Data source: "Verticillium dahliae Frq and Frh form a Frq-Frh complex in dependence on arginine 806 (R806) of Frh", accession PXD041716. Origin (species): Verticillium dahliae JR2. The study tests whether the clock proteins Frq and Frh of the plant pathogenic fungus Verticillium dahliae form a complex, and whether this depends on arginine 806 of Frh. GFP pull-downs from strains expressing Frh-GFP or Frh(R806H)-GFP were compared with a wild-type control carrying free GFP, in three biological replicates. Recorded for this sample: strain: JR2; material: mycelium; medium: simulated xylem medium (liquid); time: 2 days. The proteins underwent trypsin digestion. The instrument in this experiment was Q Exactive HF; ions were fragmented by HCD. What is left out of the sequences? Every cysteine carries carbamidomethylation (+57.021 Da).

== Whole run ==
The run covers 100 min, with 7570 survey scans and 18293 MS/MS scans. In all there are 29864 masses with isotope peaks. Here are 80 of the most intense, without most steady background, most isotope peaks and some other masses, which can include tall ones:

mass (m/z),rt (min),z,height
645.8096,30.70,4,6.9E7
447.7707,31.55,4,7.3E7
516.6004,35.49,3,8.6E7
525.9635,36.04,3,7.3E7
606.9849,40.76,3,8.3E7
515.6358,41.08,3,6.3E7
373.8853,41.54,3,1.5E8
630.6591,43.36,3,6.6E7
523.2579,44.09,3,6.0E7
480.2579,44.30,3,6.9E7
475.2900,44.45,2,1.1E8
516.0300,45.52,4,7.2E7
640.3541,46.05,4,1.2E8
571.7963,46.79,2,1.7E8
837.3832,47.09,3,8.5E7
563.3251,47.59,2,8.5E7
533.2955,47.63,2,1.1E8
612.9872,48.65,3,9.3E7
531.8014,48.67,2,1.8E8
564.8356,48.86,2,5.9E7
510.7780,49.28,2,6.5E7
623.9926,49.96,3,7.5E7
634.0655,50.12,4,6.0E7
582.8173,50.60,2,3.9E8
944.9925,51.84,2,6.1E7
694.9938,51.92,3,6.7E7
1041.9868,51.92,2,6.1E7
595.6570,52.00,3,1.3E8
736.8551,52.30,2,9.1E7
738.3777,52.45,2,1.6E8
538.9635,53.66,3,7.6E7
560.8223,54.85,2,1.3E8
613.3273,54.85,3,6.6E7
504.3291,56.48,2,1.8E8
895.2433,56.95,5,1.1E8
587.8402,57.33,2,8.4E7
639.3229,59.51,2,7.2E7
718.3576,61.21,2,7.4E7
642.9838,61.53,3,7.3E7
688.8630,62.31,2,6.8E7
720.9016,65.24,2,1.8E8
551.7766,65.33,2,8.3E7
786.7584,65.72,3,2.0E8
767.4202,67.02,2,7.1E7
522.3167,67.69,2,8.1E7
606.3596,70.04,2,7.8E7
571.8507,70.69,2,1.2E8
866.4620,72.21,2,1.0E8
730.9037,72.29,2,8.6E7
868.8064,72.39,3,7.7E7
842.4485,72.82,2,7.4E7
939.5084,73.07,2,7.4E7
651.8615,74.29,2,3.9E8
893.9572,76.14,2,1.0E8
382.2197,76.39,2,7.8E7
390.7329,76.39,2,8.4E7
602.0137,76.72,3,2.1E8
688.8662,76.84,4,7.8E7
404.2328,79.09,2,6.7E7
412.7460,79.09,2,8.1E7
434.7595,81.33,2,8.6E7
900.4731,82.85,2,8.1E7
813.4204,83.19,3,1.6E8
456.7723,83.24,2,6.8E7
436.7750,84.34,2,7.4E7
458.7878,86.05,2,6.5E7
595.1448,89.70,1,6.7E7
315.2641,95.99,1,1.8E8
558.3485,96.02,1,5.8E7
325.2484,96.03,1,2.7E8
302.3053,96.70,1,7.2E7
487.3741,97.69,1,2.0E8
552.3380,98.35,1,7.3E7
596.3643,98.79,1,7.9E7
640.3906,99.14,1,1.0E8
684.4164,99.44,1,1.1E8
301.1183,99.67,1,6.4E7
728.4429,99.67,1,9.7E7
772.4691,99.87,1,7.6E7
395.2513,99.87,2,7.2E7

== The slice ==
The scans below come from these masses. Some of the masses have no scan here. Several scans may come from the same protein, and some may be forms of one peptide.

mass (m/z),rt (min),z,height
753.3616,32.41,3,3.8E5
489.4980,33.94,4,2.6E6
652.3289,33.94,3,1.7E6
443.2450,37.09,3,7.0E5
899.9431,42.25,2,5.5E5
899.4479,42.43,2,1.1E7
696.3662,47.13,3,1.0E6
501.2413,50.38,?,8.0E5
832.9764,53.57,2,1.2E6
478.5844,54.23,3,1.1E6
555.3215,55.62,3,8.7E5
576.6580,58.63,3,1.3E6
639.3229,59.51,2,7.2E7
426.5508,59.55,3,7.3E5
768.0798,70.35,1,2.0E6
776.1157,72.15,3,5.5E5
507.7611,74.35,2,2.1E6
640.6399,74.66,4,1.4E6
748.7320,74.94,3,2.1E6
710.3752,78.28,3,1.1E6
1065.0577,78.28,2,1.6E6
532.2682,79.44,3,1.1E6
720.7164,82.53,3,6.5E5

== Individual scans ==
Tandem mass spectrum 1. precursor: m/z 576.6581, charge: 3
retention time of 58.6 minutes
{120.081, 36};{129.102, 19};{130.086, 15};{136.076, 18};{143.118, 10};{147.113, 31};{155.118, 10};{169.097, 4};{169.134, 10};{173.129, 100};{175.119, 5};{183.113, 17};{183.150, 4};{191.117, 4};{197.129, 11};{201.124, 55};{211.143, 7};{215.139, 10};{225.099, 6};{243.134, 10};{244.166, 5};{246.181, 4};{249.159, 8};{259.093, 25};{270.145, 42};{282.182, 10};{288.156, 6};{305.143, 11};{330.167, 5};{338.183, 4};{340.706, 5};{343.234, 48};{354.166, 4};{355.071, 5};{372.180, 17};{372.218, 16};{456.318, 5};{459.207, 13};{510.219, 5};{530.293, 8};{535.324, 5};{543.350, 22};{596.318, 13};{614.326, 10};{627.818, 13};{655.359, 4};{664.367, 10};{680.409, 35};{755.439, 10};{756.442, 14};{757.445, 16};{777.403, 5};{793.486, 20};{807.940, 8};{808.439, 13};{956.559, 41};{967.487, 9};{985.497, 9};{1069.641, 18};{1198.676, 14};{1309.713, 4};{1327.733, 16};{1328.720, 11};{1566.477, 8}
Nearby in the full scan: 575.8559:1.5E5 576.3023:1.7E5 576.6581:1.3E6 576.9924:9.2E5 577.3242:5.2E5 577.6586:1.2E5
Assignments: y1-H2O = 129.10; y1-NH3 = 130.09; Imm-Y = 136.08; y1 = 147.11; PV-CO internal = 169.13; a2 = 173.13; b2-H2O = 183.11; LP-CO internal = 183.15; PV internal = 197.13; b2 = 201.12; LP internal = 211.14; IE-CO internal = 215.14; HS internal = 225.10; IE internal = 243.13; y2 = 246.18; EE internal = 259.09; b3-H2O = 270.15; b3 = 288.16; SIE internal = 330.17; LHS internal = 338.18; y6²⁺ = 340.71; y3 = 343.23; IEE-H2O internal = 354.17; IEE internal = 372.18; y4 = 456.32; SIEE internal = 459.21; y9²⁺ = 535.32; y5 = 543.35; b11-H2O²⁺ = 627.82; y11-H2O²⁺ = 655.36; y11²⁺ = 664.37; y6 = 680.41; y7 = 793.49; y14²⁺ = 807.94; y14²⁺+i = 808.44; y8 = 956.56; y9 = 1069.64; y10 = 1198.68; y11-H2O = 1309.71; y11 = 1327.73
Call: ISSIEEIYLHSLPVK [99%]

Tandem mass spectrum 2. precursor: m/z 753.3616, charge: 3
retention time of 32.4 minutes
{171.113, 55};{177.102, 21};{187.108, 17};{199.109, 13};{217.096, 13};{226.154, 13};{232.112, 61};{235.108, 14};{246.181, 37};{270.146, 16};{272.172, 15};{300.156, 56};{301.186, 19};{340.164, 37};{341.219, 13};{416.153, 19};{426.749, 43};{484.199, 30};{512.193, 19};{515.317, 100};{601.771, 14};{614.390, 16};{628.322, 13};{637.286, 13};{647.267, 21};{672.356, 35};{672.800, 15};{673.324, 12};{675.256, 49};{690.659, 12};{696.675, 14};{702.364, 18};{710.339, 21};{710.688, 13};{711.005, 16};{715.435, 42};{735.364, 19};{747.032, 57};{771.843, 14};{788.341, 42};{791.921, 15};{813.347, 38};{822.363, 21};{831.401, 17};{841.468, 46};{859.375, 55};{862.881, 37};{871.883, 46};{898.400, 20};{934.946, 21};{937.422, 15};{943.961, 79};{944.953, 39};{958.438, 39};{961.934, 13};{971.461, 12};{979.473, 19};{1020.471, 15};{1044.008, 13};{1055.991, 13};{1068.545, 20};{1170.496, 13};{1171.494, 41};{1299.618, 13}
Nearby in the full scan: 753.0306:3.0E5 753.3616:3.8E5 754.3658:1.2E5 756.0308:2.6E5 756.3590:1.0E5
Assignments: AV internal = 171.11; PT internal = 199.11; a2 = 232.11; y2 = 246.18; PTA internal = 270.15; DHY internal = 416.15; y8²⁺ = 426.75; a4 = 484.20; b4 = 512.19; y5 = 515.32; y6 = 614.39; y17³⁺ = 628.32; b5 = 675.26; y7 = 715.44; y14²⁺ = 735.36; precursor-H2O³⁺ = 747.03; b6 = 788.34; y15²⁺ = 791.92; b14-H2O²⁺ = 813.35; b14²⁺ = 822.36; b7 = 859.38; b15-H2O²⁺ = 862.88; b15²⁺ = 871.88; b8 = 958.44; b17-H2O²⁺ = 961.93; b19²⁺ = 1055.99; b10-H2O = 1171.49; y12 = 1299.62
Call: CVDHYIAVCASEHTVPTAVK as its M+1 isotope [99%]

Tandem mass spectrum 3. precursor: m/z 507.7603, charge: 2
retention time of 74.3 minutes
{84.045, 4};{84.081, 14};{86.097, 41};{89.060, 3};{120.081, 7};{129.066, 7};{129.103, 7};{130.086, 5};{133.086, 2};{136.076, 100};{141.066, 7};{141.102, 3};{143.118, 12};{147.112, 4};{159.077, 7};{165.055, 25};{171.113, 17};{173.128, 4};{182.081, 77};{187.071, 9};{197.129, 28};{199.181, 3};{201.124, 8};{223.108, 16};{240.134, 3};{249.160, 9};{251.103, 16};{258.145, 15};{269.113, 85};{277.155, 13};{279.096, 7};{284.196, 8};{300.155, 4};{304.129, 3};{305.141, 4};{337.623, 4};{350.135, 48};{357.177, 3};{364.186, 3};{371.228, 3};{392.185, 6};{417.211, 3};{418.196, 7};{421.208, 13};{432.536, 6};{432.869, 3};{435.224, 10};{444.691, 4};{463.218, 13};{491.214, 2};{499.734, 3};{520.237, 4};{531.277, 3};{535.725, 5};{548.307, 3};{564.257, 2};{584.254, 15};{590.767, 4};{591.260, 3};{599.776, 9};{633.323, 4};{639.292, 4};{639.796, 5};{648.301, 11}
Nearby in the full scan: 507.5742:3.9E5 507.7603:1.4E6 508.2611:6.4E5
Assignments: Imm-L/I = 86.10; Imm-Y = 136.08; IG-CO internal = 143.12; a2 = 159.08; IG internal = 171.11; LS-CO internal = 173.13; y1 = 182.08; b2 = 187.07; LS internal = 201.12; GLS-H2O internal = 240.13; YL-CO internal = 249.16; y2-H2O = 251.10; GLS internal = 258.15; y2 = 269.11; YL internal = 277.16; DY internal = 279.10; LIG internal = 284.20; b3 = 350.14; y3-H2O = 364.19; IGLS internal = 371.23; y4-H2O = 421.21; a4 = 435.22; b4 = 463.22; b6 = 633.32
Call: ADYLIGLSY [99%]

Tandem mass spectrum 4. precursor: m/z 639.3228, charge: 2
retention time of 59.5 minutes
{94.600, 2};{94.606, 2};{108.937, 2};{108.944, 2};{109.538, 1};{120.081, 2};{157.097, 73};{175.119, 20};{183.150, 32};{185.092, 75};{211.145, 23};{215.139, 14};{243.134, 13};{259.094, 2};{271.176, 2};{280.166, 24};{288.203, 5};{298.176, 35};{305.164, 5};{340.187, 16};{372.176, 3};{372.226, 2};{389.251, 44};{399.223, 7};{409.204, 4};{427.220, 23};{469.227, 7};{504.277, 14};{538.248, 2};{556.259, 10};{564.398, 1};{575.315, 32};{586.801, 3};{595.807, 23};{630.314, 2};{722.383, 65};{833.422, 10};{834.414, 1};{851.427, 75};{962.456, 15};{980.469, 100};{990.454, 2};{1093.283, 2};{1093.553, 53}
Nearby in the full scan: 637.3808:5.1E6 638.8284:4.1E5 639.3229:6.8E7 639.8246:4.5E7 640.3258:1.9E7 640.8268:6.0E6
Assignments: Imm-F = 120.08; a2 = 157.10; y1 = 175.12; PL-CO internal = 183.15; b2 = 185.09; PL internal = 211.15; TL internal = 215.14; LE internal = 243.13; EE internal = 259.09; y2-NH3 = 271.18; b3-H2O = 280.17; y2 = 288.20; b3 = 298.18; PLE internal = 340.19; LEE internal = 372.18; y3-NH3 = 372.23; y3 = 389.25; a4 = 399.22; b4-H2O = 409.20; b4 = 427.22; PLEE internal = 469.23; y4 = 504.28; b5-H2O = 538.25; b5 = 556.26; y5 = 575.32; y10-H2O²⁺ = 586.80; y10²⁺ = 595.81; precursor-H2O²⁺ = 630.31; y6 = 722.38; y7-H2O = 833.42; y7 = 851.43; y8-H2O = 962.46; y8 = 980.47; y9 = 1093.55
Call: SPLEEFADTLR [99%]

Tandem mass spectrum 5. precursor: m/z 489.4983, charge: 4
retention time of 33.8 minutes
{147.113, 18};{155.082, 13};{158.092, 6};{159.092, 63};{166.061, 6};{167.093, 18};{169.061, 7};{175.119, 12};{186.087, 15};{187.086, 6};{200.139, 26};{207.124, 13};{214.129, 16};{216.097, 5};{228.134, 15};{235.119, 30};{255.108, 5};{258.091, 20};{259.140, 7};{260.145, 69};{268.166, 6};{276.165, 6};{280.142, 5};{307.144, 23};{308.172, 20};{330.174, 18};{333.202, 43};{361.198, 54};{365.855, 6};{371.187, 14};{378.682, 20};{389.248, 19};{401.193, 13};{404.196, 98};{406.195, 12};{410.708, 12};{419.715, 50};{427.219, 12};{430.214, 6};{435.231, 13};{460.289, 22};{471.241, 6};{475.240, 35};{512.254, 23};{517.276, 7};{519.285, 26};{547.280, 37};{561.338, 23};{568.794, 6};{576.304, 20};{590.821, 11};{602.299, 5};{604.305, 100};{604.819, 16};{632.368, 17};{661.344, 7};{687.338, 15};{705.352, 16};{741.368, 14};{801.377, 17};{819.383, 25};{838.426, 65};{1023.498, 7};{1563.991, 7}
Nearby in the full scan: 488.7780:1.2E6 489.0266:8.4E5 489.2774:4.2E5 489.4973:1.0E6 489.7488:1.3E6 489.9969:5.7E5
Assignments: y1 = 147.11; GQ-CO internal = 158.09; Imm-W = 159.09; GQ internal = 186.09; NL-CO internal = 200.14; PH-CO internal = 207.12; b2 = 214.13; TN internal = 216.10; NL internal = 228.13; PH internal = 235.12; PC internal = 258.09; y4²⁺ = 259.14; y7³⁺ = 280.14; y2 = 307.14; a3 = 333.20; b3 = 361.20; y6²⁺ = 371.19; b7-H2O²⁺ = 401.19; y3 = 404.20; y7-H2O²⁺ = 410.71; y7²⁺ = 419.72; PHSL internal = 435.23; y8-NH3²⁺ = 475.24; y9²⁺ = 512.25; y4 = 517.28; b4 = 547.28; y10²⁺ = 568.79; a5 = 576.30; b5 = 604.31; b6-H2O = 687.34; b6 = 705.35; y6 = 741.37; b7-H2O = 801.38; b7 = 819.38; y7 = 838.43; y9 = 1023.50
Call: RGFWGTNLGQPHSLPCK [99%]

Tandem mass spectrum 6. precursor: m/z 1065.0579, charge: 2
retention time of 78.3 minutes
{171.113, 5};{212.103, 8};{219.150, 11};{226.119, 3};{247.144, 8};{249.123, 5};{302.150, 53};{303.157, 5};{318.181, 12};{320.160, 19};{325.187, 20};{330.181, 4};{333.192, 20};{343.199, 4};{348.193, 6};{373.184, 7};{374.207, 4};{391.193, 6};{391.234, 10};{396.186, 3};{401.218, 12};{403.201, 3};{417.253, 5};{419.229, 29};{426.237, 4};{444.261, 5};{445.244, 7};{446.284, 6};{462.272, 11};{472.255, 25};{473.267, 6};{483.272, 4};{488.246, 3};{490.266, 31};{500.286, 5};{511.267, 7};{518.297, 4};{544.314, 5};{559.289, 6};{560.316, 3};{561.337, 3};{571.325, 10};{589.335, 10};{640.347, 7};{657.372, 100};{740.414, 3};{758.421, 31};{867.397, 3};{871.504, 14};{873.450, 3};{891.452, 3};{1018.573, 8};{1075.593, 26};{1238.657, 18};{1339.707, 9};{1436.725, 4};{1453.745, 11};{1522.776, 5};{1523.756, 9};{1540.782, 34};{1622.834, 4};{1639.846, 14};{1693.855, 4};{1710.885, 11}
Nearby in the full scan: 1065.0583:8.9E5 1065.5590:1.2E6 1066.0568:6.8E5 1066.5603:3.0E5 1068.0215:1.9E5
Assignments: VA internal = 171.11; PN internal = 212.10; FV-CO internal = 219.15; FV internal = 247.14; TF internal = 249.12; b3-H2O = 302.15; FVA internal = 318.18; b3 = 320.16; PNL internal = 325.19; TFV-H2O internal = 330.18; y2 = 333.19; TFV internal = 348.19; a4 = 391.23; b4-H2O = 401.22; b4 = 419.23; LTPN internal = 426.24; a5 = 462.27; b5-H2O = 472.26; b5 = 490.27; PNLW internal = 511.27; y4 = 560.32; a6 = 561.34; b6-H2O = 571.33; b6 = 589.34; y5-NH3 = 640.35; y5 = 657.37; y6-H2O = 740.41; y6 = 758.42; y7 = 871.50; b9-H2O = 873.45; b9 = 891.45; y8 = 1018.57; y9 = 1075.59; y10 = 1238.66; y11 = 1339.71; y12-NH3 = 1436.73; y12 = 1453.75; y13-H2O = 1522.78; y13-NH3 = 1523.76; y13 = 1540.78; y14-NH3 = 1622.83; y14 = 1639.85; y15-NH3 = 1693.86; y15 = 1710.89
Call: ATFVAVSNTYGFLTPNLWK [99%]

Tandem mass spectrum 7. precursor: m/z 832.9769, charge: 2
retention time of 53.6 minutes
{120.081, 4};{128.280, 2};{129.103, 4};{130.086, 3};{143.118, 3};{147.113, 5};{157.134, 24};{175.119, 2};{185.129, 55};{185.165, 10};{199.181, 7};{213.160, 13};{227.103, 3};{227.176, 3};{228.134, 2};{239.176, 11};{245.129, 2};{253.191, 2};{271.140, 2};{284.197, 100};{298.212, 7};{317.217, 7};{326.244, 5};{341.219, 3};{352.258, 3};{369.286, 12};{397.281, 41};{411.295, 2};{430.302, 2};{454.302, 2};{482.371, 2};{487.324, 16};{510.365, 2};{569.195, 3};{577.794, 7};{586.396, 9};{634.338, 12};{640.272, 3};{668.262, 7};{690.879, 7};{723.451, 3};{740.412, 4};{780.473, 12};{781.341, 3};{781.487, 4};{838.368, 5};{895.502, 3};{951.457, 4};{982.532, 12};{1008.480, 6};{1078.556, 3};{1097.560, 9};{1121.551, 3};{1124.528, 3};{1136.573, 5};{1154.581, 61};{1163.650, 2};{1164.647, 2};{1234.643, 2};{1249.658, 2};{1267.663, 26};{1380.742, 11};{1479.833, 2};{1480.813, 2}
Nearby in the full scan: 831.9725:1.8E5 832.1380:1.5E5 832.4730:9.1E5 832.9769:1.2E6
Assignments: y1-H2O = 129.10; y1-NH3 = 130.09; y1 = 147.11; a2 = 157.13; b2 = 185.13; IV-CO internal = 185.17; LI-CO internal = 199.18; IV internal = 213.16; LI internal = 227.18; GLG internal = 228.13; b3 = 284.20; y3 = 317.22; IVL internal = 326.24; GLGI internal = 341.22; a4 = 369.29; b4 = 397.28; y4 = 430.30; a5 = 482.37; y5 = 487.32; b5 = 510.37; y12²⁺ = 577.79; y6 = 586.40; y13²⁺ = 634.34; y14²⁺ = 690.88; y7 = 723.45; y15²⁺ = 740.41; y8 = 780.47; y9 = 895.50; y10 = 982.53; b11 = 1078.56; y11 = 1097.56; y12-H2O = 1136.57; y12 = 1154.58; b13 = 1234.64; y13-H2O = 1249.66; y13 = 1267.66; y14 = 1380.74
Call: AIVLIGDSN(deam)GHVGLGIK as its M+1 isotope [90%]

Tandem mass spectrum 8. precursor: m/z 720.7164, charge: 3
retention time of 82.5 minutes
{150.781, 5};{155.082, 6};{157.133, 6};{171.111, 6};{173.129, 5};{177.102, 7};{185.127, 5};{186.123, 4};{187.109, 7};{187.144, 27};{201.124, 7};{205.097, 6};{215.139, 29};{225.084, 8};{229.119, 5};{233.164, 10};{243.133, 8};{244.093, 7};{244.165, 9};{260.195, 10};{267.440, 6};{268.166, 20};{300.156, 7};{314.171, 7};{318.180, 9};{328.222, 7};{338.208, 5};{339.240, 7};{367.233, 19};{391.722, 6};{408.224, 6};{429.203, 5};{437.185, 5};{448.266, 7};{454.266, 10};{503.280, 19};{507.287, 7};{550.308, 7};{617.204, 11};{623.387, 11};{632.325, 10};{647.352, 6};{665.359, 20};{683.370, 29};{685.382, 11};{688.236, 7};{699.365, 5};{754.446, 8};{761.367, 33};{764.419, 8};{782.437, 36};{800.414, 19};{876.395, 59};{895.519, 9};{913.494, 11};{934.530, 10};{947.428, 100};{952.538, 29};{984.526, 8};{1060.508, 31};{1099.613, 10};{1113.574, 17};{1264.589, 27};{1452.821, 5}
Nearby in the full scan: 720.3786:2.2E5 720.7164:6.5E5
Assignments: b2 = 155.08; LA-CO internal = 157.13; GL internal = 171.11; GF-CO internal = 177.10; LA internal = 185.13; VS internal = 187.11; GF internal = 205.10; EL-CO internal = 215.14; EL internal = 243.13; EN internal = 244.09; y2 = 260.20; b3 = 268.17; LAD internal = 300.16; LGF internal = 318.18; a4 = 339.24; b4 = 367.23; b5 = 454.27; y4 = 503.28; b6-H2O = 507.29; y5 = 632.33; b8-H2O = 665.36; b8 = 683.37; a9 = 754.45; y6 = 761.37; b9-H2O = 764.42; b9 = 782.44; y7 = 876.40; b10 = 895.52; b11-H2O = 934.53; y8 = 947.43; b11 = 952.54; y9 = 1060.51; b12 = 1099.61; y11 = 1264.59
Call: PGLVSATGVLGFLADEENELK as its M+1 isotope [99%]

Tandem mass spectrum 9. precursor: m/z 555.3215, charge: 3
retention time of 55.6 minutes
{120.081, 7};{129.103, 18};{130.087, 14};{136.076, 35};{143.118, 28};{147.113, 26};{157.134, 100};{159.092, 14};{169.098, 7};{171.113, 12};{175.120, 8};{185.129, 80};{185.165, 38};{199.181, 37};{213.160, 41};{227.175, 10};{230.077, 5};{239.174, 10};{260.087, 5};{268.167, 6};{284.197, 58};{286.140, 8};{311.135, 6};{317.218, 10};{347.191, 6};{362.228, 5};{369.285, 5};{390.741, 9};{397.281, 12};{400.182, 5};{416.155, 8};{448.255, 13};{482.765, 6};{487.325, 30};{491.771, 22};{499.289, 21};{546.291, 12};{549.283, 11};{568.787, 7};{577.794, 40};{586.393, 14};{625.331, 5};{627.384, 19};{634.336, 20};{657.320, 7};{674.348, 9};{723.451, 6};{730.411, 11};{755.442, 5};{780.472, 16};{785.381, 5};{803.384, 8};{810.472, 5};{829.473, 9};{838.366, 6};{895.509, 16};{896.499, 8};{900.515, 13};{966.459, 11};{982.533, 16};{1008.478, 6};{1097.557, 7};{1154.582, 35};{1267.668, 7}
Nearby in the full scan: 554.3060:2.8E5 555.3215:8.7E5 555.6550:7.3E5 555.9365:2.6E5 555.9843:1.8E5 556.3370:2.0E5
Assignments: y1-H2O = 129.10; y1-NH3 = 130.09; IG-CO internal = 143.12; y1 = 147.11; a2 = 157.13; IG internal = 171.11; b2 = 185.13; IV-CO internal = 185.17; LI-CO internal = 199.18; IV internal = 213.16; LI internal = 227.18; GDS internal = 260.09; b3 = 284.20; IGD internal = 286.14; y3 = 317.22; y7²⁺ = 362.23; a4 = 369.29; y8²⁺ = 390.74; b4 = 397.28; y9²⁺ = 448.26; y10-H2O²⁺ = 482.77; y5 = 487.33; y10²⁺ = 491.77; y11²⁺ = 549.28; y12-H2O²⁺ = 568.79; y12²⁺ = 577.79; y6 = 586.39; y13-H2O²⁺ = 625.33; y13²⁺ = 634.34; y7 = 723.45; y8 = 780.47; y9 = 895.51; y10 = 982.53; y11 = 1097.56; y12 = 1154.58; y13 = 1267.67
Call: AIVLIGDSN(deam)GHVGLGIK [99%]

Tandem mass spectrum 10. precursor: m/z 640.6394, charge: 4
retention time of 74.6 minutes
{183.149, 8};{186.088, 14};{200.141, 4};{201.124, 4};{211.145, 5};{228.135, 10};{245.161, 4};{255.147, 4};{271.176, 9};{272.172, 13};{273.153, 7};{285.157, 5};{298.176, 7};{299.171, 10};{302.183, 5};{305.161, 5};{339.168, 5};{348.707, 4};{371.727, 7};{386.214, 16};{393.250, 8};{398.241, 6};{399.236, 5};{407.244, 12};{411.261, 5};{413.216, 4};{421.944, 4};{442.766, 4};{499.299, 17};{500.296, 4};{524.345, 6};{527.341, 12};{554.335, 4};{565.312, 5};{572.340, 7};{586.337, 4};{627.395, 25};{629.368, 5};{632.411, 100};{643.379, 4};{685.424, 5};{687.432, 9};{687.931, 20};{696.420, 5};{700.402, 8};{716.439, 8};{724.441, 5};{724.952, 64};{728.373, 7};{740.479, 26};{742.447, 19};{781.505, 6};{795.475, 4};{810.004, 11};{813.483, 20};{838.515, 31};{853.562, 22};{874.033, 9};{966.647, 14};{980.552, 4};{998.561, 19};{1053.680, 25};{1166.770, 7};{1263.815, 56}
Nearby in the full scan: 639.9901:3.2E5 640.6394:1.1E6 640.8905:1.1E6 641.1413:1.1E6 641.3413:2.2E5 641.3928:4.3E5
Assignments: -
Call: no reliable match

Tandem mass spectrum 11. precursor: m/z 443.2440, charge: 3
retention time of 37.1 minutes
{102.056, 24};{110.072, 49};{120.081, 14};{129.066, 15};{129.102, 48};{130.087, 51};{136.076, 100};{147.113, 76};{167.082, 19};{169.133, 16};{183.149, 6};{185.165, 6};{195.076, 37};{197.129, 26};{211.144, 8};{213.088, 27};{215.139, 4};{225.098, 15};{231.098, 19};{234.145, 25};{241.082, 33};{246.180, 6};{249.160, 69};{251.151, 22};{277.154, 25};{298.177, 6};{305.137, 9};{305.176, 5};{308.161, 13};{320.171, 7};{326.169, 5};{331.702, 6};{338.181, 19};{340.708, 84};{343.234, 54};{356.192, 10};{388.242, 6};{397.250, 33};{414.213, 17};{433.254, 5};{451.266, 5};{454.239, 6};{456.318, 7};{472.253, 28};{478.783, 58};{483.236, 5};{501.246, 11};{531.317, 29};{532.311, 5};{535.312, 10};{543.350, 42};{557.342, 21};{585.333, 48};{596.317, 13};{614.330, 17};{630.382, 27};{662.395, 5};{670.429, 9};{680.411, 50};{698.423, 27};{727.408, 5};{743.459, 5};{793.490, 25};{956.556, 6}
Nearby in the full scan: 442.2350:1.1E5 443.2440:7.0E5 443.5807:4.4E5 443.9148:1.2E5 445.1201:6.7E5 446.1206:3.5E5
Against scan 1, this peptide measures about 400.24 Da lighter. Shared peaks include scan 1's y2, y3, y4, y5, y6, y6²⁺, y7 and y8.
Assignments: a1 = 102.06; Imm-H = 110.07; y1-H2O = 129.10; y1-NH3 = 130.09; Imm-Y = 136.08; y1 = 147.11; PV-CO internal = 169.13; LP-CO internal = 183.15; PV internal = 197.13; LP internal = 211.14; HS internal = 225.10; a2 = 231.10; b2-H2O = 241.08; y2 = 246.18; IY-CO internal = 249.16; LH internal = 251.15; IY internal = 277.15; SLP internal = 298.18; LHS-H2O internal = 320.17; y6-H2O²⁺ = 331.70; LHS internal = 338.18; y6²⁺ = 340.71; y3 = 343.23; y7-H2O²⁺ = 388.24; y7²⁺ = 397.25; YLH internal = 414.21; LHSL internal = 451.27; y4 = 456.32; y8²⁺ = 478.78; YLHS internal = 501.25; y5 = 543.35; y6-H2O = 662.40; y6 = 680.41; y7 = 793.49; y8 = 956.56
Call: EEIYLHSLPVK [99%]

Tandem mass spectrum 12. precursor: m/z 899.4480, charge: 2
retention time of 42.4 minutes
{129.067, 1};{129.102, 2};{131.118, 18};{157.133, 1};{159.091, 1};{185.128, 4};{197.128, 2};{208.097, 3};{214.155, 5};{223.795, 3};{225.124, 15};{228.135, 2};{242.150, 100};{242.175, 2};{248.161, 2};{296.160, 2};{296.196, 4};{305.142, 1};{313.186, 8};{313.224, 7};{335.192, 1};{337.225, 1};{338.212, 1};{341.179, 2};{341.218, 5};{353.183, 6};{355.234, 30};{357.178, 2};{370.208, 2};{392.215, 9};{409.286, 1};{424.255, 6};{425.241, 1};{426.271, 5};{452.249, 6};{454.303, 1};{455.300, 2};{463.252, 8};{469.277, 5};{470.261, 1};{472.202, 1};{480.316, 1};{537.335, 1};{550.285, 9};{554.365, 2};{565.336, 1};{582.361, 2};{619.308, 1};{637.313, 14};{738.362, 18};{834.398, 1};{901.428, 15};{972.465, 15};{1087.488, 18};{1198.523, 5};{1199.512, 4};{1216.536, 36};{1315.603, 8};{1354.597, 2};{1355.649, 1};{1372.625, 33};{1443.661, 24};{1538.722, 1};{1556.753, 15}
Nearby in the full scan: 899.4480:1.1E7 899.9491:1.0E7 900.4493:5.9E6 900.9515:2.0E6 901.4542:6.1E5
Assignments: AG internal = 129.07; y1-H2O = 129.10; LA-CO internal = 157.13; LA internal = 185.13; a2 = 214.16; b2-NH3 = 225.12; AGV internal = 228.14; b2 = 242.15; y2 = 248.16; QLA internal = 313.19; y3 = 335.19; b3-H2O = 337.23; b3-NH3 = 338.21; LAGV internal = 341.22; b3 = 355.23; AGVE internal = 357.18; QLAG internal = 370.21; y4 = 392.22; b4 = 426.27; y5 = 463.25; y6 = 550.29; a6 = 554.37; b6-NH3 = 565.34; b6 = 582.36; y7-H2O = 619.31; y7 = 637.31; y8 = 738.36; y17-NH3²⁺ = 834.40; y9 = 901.43; y10 = 972.47; y11 = 1087.49; y12-H2O = 1198.52; y12-NH3 = 1199.51; y12 = 1216.54; y13 = 1315.60; y14 = 1372.63; y15 = 1443.66; y16-H2O = 1538.72; y16 = 1556.75
Call: LQLAGVEDAYTSSAGSTK [99%]

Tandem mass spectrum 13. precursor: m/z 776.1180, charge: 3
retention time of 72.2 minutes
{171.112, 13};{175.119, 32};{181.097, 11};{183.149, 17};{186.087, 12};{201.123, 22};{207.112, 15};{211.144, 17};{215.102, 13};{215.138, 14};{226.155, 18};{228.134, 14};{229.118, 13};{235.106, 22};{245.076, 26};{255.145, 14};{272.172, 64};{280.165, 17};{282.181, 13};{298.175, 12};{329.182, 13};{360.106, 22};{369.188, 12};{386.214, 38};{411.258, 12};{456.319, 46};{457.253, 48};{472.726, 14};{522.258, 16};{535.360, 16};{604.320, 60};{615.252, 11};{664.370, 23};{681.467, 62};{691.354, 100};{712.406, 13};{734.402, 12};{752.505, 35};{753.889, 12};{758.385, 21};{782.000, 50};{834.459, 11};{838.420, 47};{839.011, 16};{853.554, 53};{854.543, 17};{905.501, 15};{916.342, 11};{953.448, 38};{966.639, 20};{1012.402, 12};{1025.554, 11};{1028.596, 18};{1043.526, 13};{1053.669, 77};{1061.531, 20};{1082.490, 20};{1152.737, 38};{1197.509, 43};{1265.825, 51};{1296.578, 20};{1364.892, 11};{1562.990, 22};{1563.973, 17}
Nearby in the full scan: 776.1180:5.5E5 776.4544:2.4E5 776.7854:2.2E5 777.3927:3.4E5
Assignments: GLG internal = 228.13; PTV-H2O internal = 280.17; PTV internal = 298.18; b4 = 329.18; PTVL internal = 411.26; y4 = 456.32; PKPLV internal = 535.36; y6 = 681.47; y7 = 752.51; y15²⁺ = 782.00; y8 = 853.55; y9 = 966.64; b11-H2O = 1043.53; y10 = 1053.67; b11 = 1061.53; y11 = 1152.74; y12 = 1265.83; y13 = 1364.89; y15 = 1562.99
Call: TGLGSSFNPTVLVSLTAPKPLVK [99%]

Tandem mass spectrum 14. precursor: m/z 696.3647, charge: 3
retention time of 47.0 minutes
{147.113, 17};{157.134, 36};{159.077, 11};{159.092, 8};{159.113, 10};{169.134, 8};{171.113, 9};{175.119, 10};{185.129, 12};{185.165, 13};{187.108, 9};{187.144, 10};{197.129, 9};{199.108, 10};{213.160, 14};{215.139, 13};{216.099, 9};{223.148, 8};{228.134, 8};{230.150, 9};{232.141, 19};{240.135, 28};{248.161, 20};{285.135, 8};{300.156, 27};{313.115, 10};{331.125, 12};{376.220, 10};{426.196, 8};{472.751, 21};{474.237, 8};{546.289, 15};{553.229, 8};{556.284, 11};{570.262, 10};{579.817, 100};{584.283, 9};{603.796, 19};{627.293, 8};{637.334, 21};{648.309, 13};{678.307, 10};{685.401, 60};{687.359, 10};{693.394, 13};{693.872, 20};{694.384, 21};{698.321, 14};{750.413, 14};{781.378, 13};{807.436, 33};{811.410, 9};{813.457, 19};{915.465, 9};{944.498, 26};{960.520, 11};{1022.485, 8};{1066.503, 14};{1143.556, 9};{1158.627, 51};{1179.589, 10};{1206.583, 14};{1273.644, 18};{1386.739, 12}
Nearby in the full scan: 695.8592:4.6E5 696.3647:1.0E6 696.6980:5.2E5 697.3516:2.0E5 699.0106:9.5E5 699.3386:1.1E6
Assignments: b2 = 159.08; SV-CO internal = 159.11; PV-CO internal = 169.13; PT-CO internal = 171.11; y1 = 175.12; SV internal = 187.11; TI-CO internal = 187.14; PV internal = 197.13; PT internal = 199.11; TI internal = 215.14; NT internal = 216.10; a3 = 230.15; y2 = 232.14; b3-H2O = 240.14; DNT-H2O internal = 313.12; DNT internal = 331.13; PTFQ internal = 474.24; y10²⁺ = 579.82; y11²⁺ = 637.33; y6 = 685.40; y12²⁺ = 693.87; y13²⁺ = 750.41; y7 = 813.46; y16²⁺ = 915.47; y8 = 960.52; y10 = 1158.63; y11 = 1273.64; y12 = 1386.74
Call: ASVDNTILDPTFQPVKEGR [99%]

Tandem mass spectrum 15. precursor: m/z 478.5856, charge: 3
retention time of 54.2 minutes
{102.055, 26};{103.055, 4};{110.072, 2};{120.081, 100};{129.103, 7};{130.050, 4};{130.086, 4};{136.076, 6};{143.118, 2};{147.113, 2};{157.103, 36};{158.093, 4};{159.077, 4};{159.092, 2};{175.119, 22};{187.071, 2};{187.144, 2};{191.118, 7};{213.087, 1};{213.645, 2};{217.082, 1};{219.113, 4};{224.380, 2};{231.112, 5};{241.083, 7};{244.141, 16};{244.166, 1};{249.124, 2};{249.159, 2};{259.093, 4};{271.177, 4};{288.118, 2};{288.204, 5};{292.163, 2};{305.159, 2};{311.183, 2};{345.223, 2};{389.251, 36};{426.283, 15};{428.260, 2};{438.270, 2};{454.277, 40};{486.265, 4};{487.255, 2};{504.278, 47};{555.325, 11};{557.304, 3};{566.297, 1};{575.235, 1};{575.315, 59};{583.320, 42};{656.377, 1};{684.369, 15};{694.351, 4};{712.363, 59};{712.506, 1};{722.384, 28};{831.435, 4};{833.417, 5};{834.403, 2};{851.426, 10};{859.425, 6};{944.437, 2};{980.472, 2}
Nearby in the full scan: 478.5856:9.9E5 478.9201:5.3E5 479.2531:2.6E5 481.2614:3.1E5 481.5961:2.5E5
Against scan 4, this peptide measures about 156.10 Da heavier. Shared peaks include that scan's y1, y2, y3, y4, y5, y6, y7 and y8. Shifted by that mass: scan 4's b3 to 454.28 (b4 here), b4 to 583.32 (b5 here), b5 to 712.36 (b6 here).
Assignments: Imm-E = 102.06; Imm-F = 120.08; y1-NH3 = 158.09; AD-CO internal = 159.08; y1 = 175.12; AD internal = 187.07; FA-CO internal = 191.12; DT internal = 217.08; FA internal = 219.11; EE-H2O internal = 241.08; b2 = 244.14; EE internal = 259.09; y2-NH3 = 271.18; ADT internal = 288.12; y2 = 288.20; b5²⁺ = 292.16; y3 = 389.25; a4 = 426.28; b4 = 454.28; y4-H2O = 486.27; y4-NH3 = 487.26; y4 = 504.28; a5 = 555.33; y5-H2O = 557.30; b5-NH3 = 566.30; y5 = 575.32; b5 = 583.32; a6 = 684.37; b6-H2O = 694.35; b6 = 712.36; y6 = 722.38; a7 = 831.44; y7-H2O = 833.42; y7-NH3 = 834.40; y7 = 851.43; b7 = 859.43; y8 = 980.47
Call: RSPLEEFADTLR [99%]

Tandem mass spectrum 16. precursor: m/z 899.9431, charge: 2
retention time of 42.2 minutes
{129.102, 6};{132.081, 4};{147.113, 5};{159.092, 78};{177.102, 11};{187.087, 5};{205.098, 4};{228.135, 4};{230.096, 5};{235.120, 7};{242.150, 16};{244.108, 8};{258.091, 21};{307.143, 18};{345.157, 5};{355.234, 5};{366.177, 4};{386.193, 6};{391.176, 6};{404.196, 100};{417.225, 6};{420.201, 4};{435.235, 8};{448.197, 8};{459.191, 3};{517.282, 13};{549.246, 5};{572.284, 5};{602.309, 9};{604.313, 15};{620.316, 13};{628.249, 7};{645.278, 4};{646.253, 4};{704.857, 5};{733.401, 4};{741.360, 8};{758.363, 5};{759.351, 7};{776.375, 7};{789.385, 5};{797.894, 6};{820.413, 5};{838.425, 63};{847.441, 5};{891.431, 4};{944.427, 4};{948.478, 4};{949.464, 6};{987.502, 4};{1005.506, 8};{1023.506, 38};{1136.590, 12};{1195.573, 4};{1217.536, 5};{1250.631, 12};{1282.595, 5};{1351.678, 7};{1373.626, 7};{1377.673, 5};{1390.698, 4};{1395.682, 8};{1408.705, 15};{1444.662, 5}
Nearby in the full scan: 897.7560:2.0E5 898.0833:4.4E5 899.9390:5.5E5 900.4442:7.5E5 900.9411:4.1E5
Relative to scan 5, this peptide measures about 156.09 Da lighter. Recurring here: that scan's y1, y2, y3, y4, y7 and y9. Moved by the same mass: scan 5's b3 to 205.10 (b2 here), b6 to 549.25 (b5 here).
Assignments: y1-H2O = 129.10; y1 = 147.11; Imm-W = 159.09; a2 = 177.10; b2-H2O = 187.09; b2 = 205.10; NL internal = 228.14; PC-CO internal = 230.10; PH internal = 235.12; WG internal = 244.11; PC internal = 258.09; y2 = 307.14; WGT internal = 345.16; b3 = 391.18; y3 = 404.20; a4 = 420.20; PHSL internal = 435.24; b4 = 448.20; y4 = 517.28; b5 = 549.25; y5 = 604.31; b6-H2O = 645.28; y13²⁺ = 704.86; b7-H2O = 758.36; b7-NH3 = 759.35; b7 = 776.38; y14-NH3²⁺ = 789.39; y14²⁺ = 797.89; y7-H2O = 820.41; y7 = 838.43; precursor-NH3²⁺ = 891.43; b9-NH3 = 944.43; y8-H2O = 948.48; y8-NH3 = 949.46; y9 = 1023.51; y10 = 1136.59; b11 = 1195.57; y11 = 1250.63; b12 = 1282.60; y12 = 1351.68; b13-H2O = 1377.67; y13-H2O = 1390.70; b13 = 1395.68; y13 = 1408.71
Call: GFWGTNLGQPHSLPCK [99%]

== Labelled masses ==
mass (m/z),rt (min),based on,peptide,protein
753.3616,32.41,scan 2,CVDHYIAVCASEHTVPTAVK as its M+1 isotope,26S proteasome regulatory subunit RPN2 (A0A2J8FT30)
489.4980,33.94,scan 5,RGFWGTNLGQPHSLPCK,Small ribosomal subunit protein uS5 (A0A2J8FMG1)
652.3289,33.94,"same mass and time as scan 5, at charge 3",RGFWGTNLGQPHSLPCK,Small ribosomal subunit protein uS5 (A0A2J8FMG1)
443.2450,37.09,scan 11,EEIYLHSLPVK,Small ribosomal subunit protein uS5 (A0A2J8FMG1)
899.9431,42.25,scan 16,GFWGTNLGQPHSLPCK,Small ribosomal subunit protein uS5 (A0A2J8FMG1)
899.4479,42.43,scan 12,LQLAGVEDAYTSSAGSTK,Small ribosomal subunit protein uS5 (A0A2J8FMG1)
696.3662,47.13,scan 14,ASVDNTILDPTFQPVKEGR,26S proteasome regulatory subunit RPN2 (A0A2J8FT30)
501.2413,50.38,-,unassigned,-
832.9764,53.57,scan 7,AIVLIGDSN(deam)GHVGLGIK as its M+1 isotope,Small ribosomal subunit protein uS5 (A0A2J8FMG1)
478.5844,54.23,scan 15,RSPLEEFADTLR,Small ribosomal subunit protein uS5 (A0A2J8FMG1)
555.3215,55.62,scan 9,AIVLIGDSN(deam)GHVGLGIK,Small ribosomal subunit protein uS5 (A0A2J8FMG1)
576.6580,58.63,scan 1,ISSIEEIYLHSLPVK,Small ribosomal subunit protein uS5 (A0A2J8FMG1)
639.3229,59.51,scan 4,SPLEEFADTLR,Small ribosomal subunit protein uS5 (A0A2J8FMG1)
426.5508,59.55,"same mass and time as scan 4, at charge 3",SPLEEFADTLR,Small ribosomal subunit protein uS5 (A0A2J8FMG1)
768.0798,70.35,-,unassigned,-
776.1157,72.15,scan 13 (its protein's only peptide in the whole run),TGLGSSFNPTVLVSLTAPKPLVK,NAD(P)H-hydrate epimerase (A0A2J8DM47) (rests on one peptide)
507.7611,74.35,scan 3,ADYLIGLSY,Profilin (A0A444S5Q3)
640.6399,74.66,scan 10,unassigned,-
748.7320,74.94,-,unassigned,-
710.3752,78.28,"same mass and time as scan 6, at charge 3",ATFVAVSNTYGFLTPNLWK,Small ribosomal subunit protein uS5 (A0A2J8FMG1)
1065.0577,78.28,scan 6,ATFVAVSNTYGFLTPNLWK,Small ribosomal subunit protein uS5 (A0A2J8FMG1)
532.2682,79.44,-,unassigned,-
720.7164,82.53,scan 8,PGLVSATGVLGFLADEENELK as its M+1 isotope,26S proteasome regulatory subunit RPN2 (A0A2J8FT30)

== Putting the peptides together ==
- Scans 1, 4, 5, 6, 7, 9, 11, 12, 15 and 16: 9 peptides of Small ribosomal subunit protein uS5 (BJF96_g712, A0A2J8FMG1). These scans cover residues 58-72, 108-124, 149-165, 196-213, 221-239 and 245-256 of its 261 residues.
- Scans 2, 8 and 14: 3 peptides of 26S proteasome regulatory subunit RPN2 (BJF96_g937, A0A2J8FT30). These scans cover residues 2-22, 106-125 and 168-186 of its 1153 residues.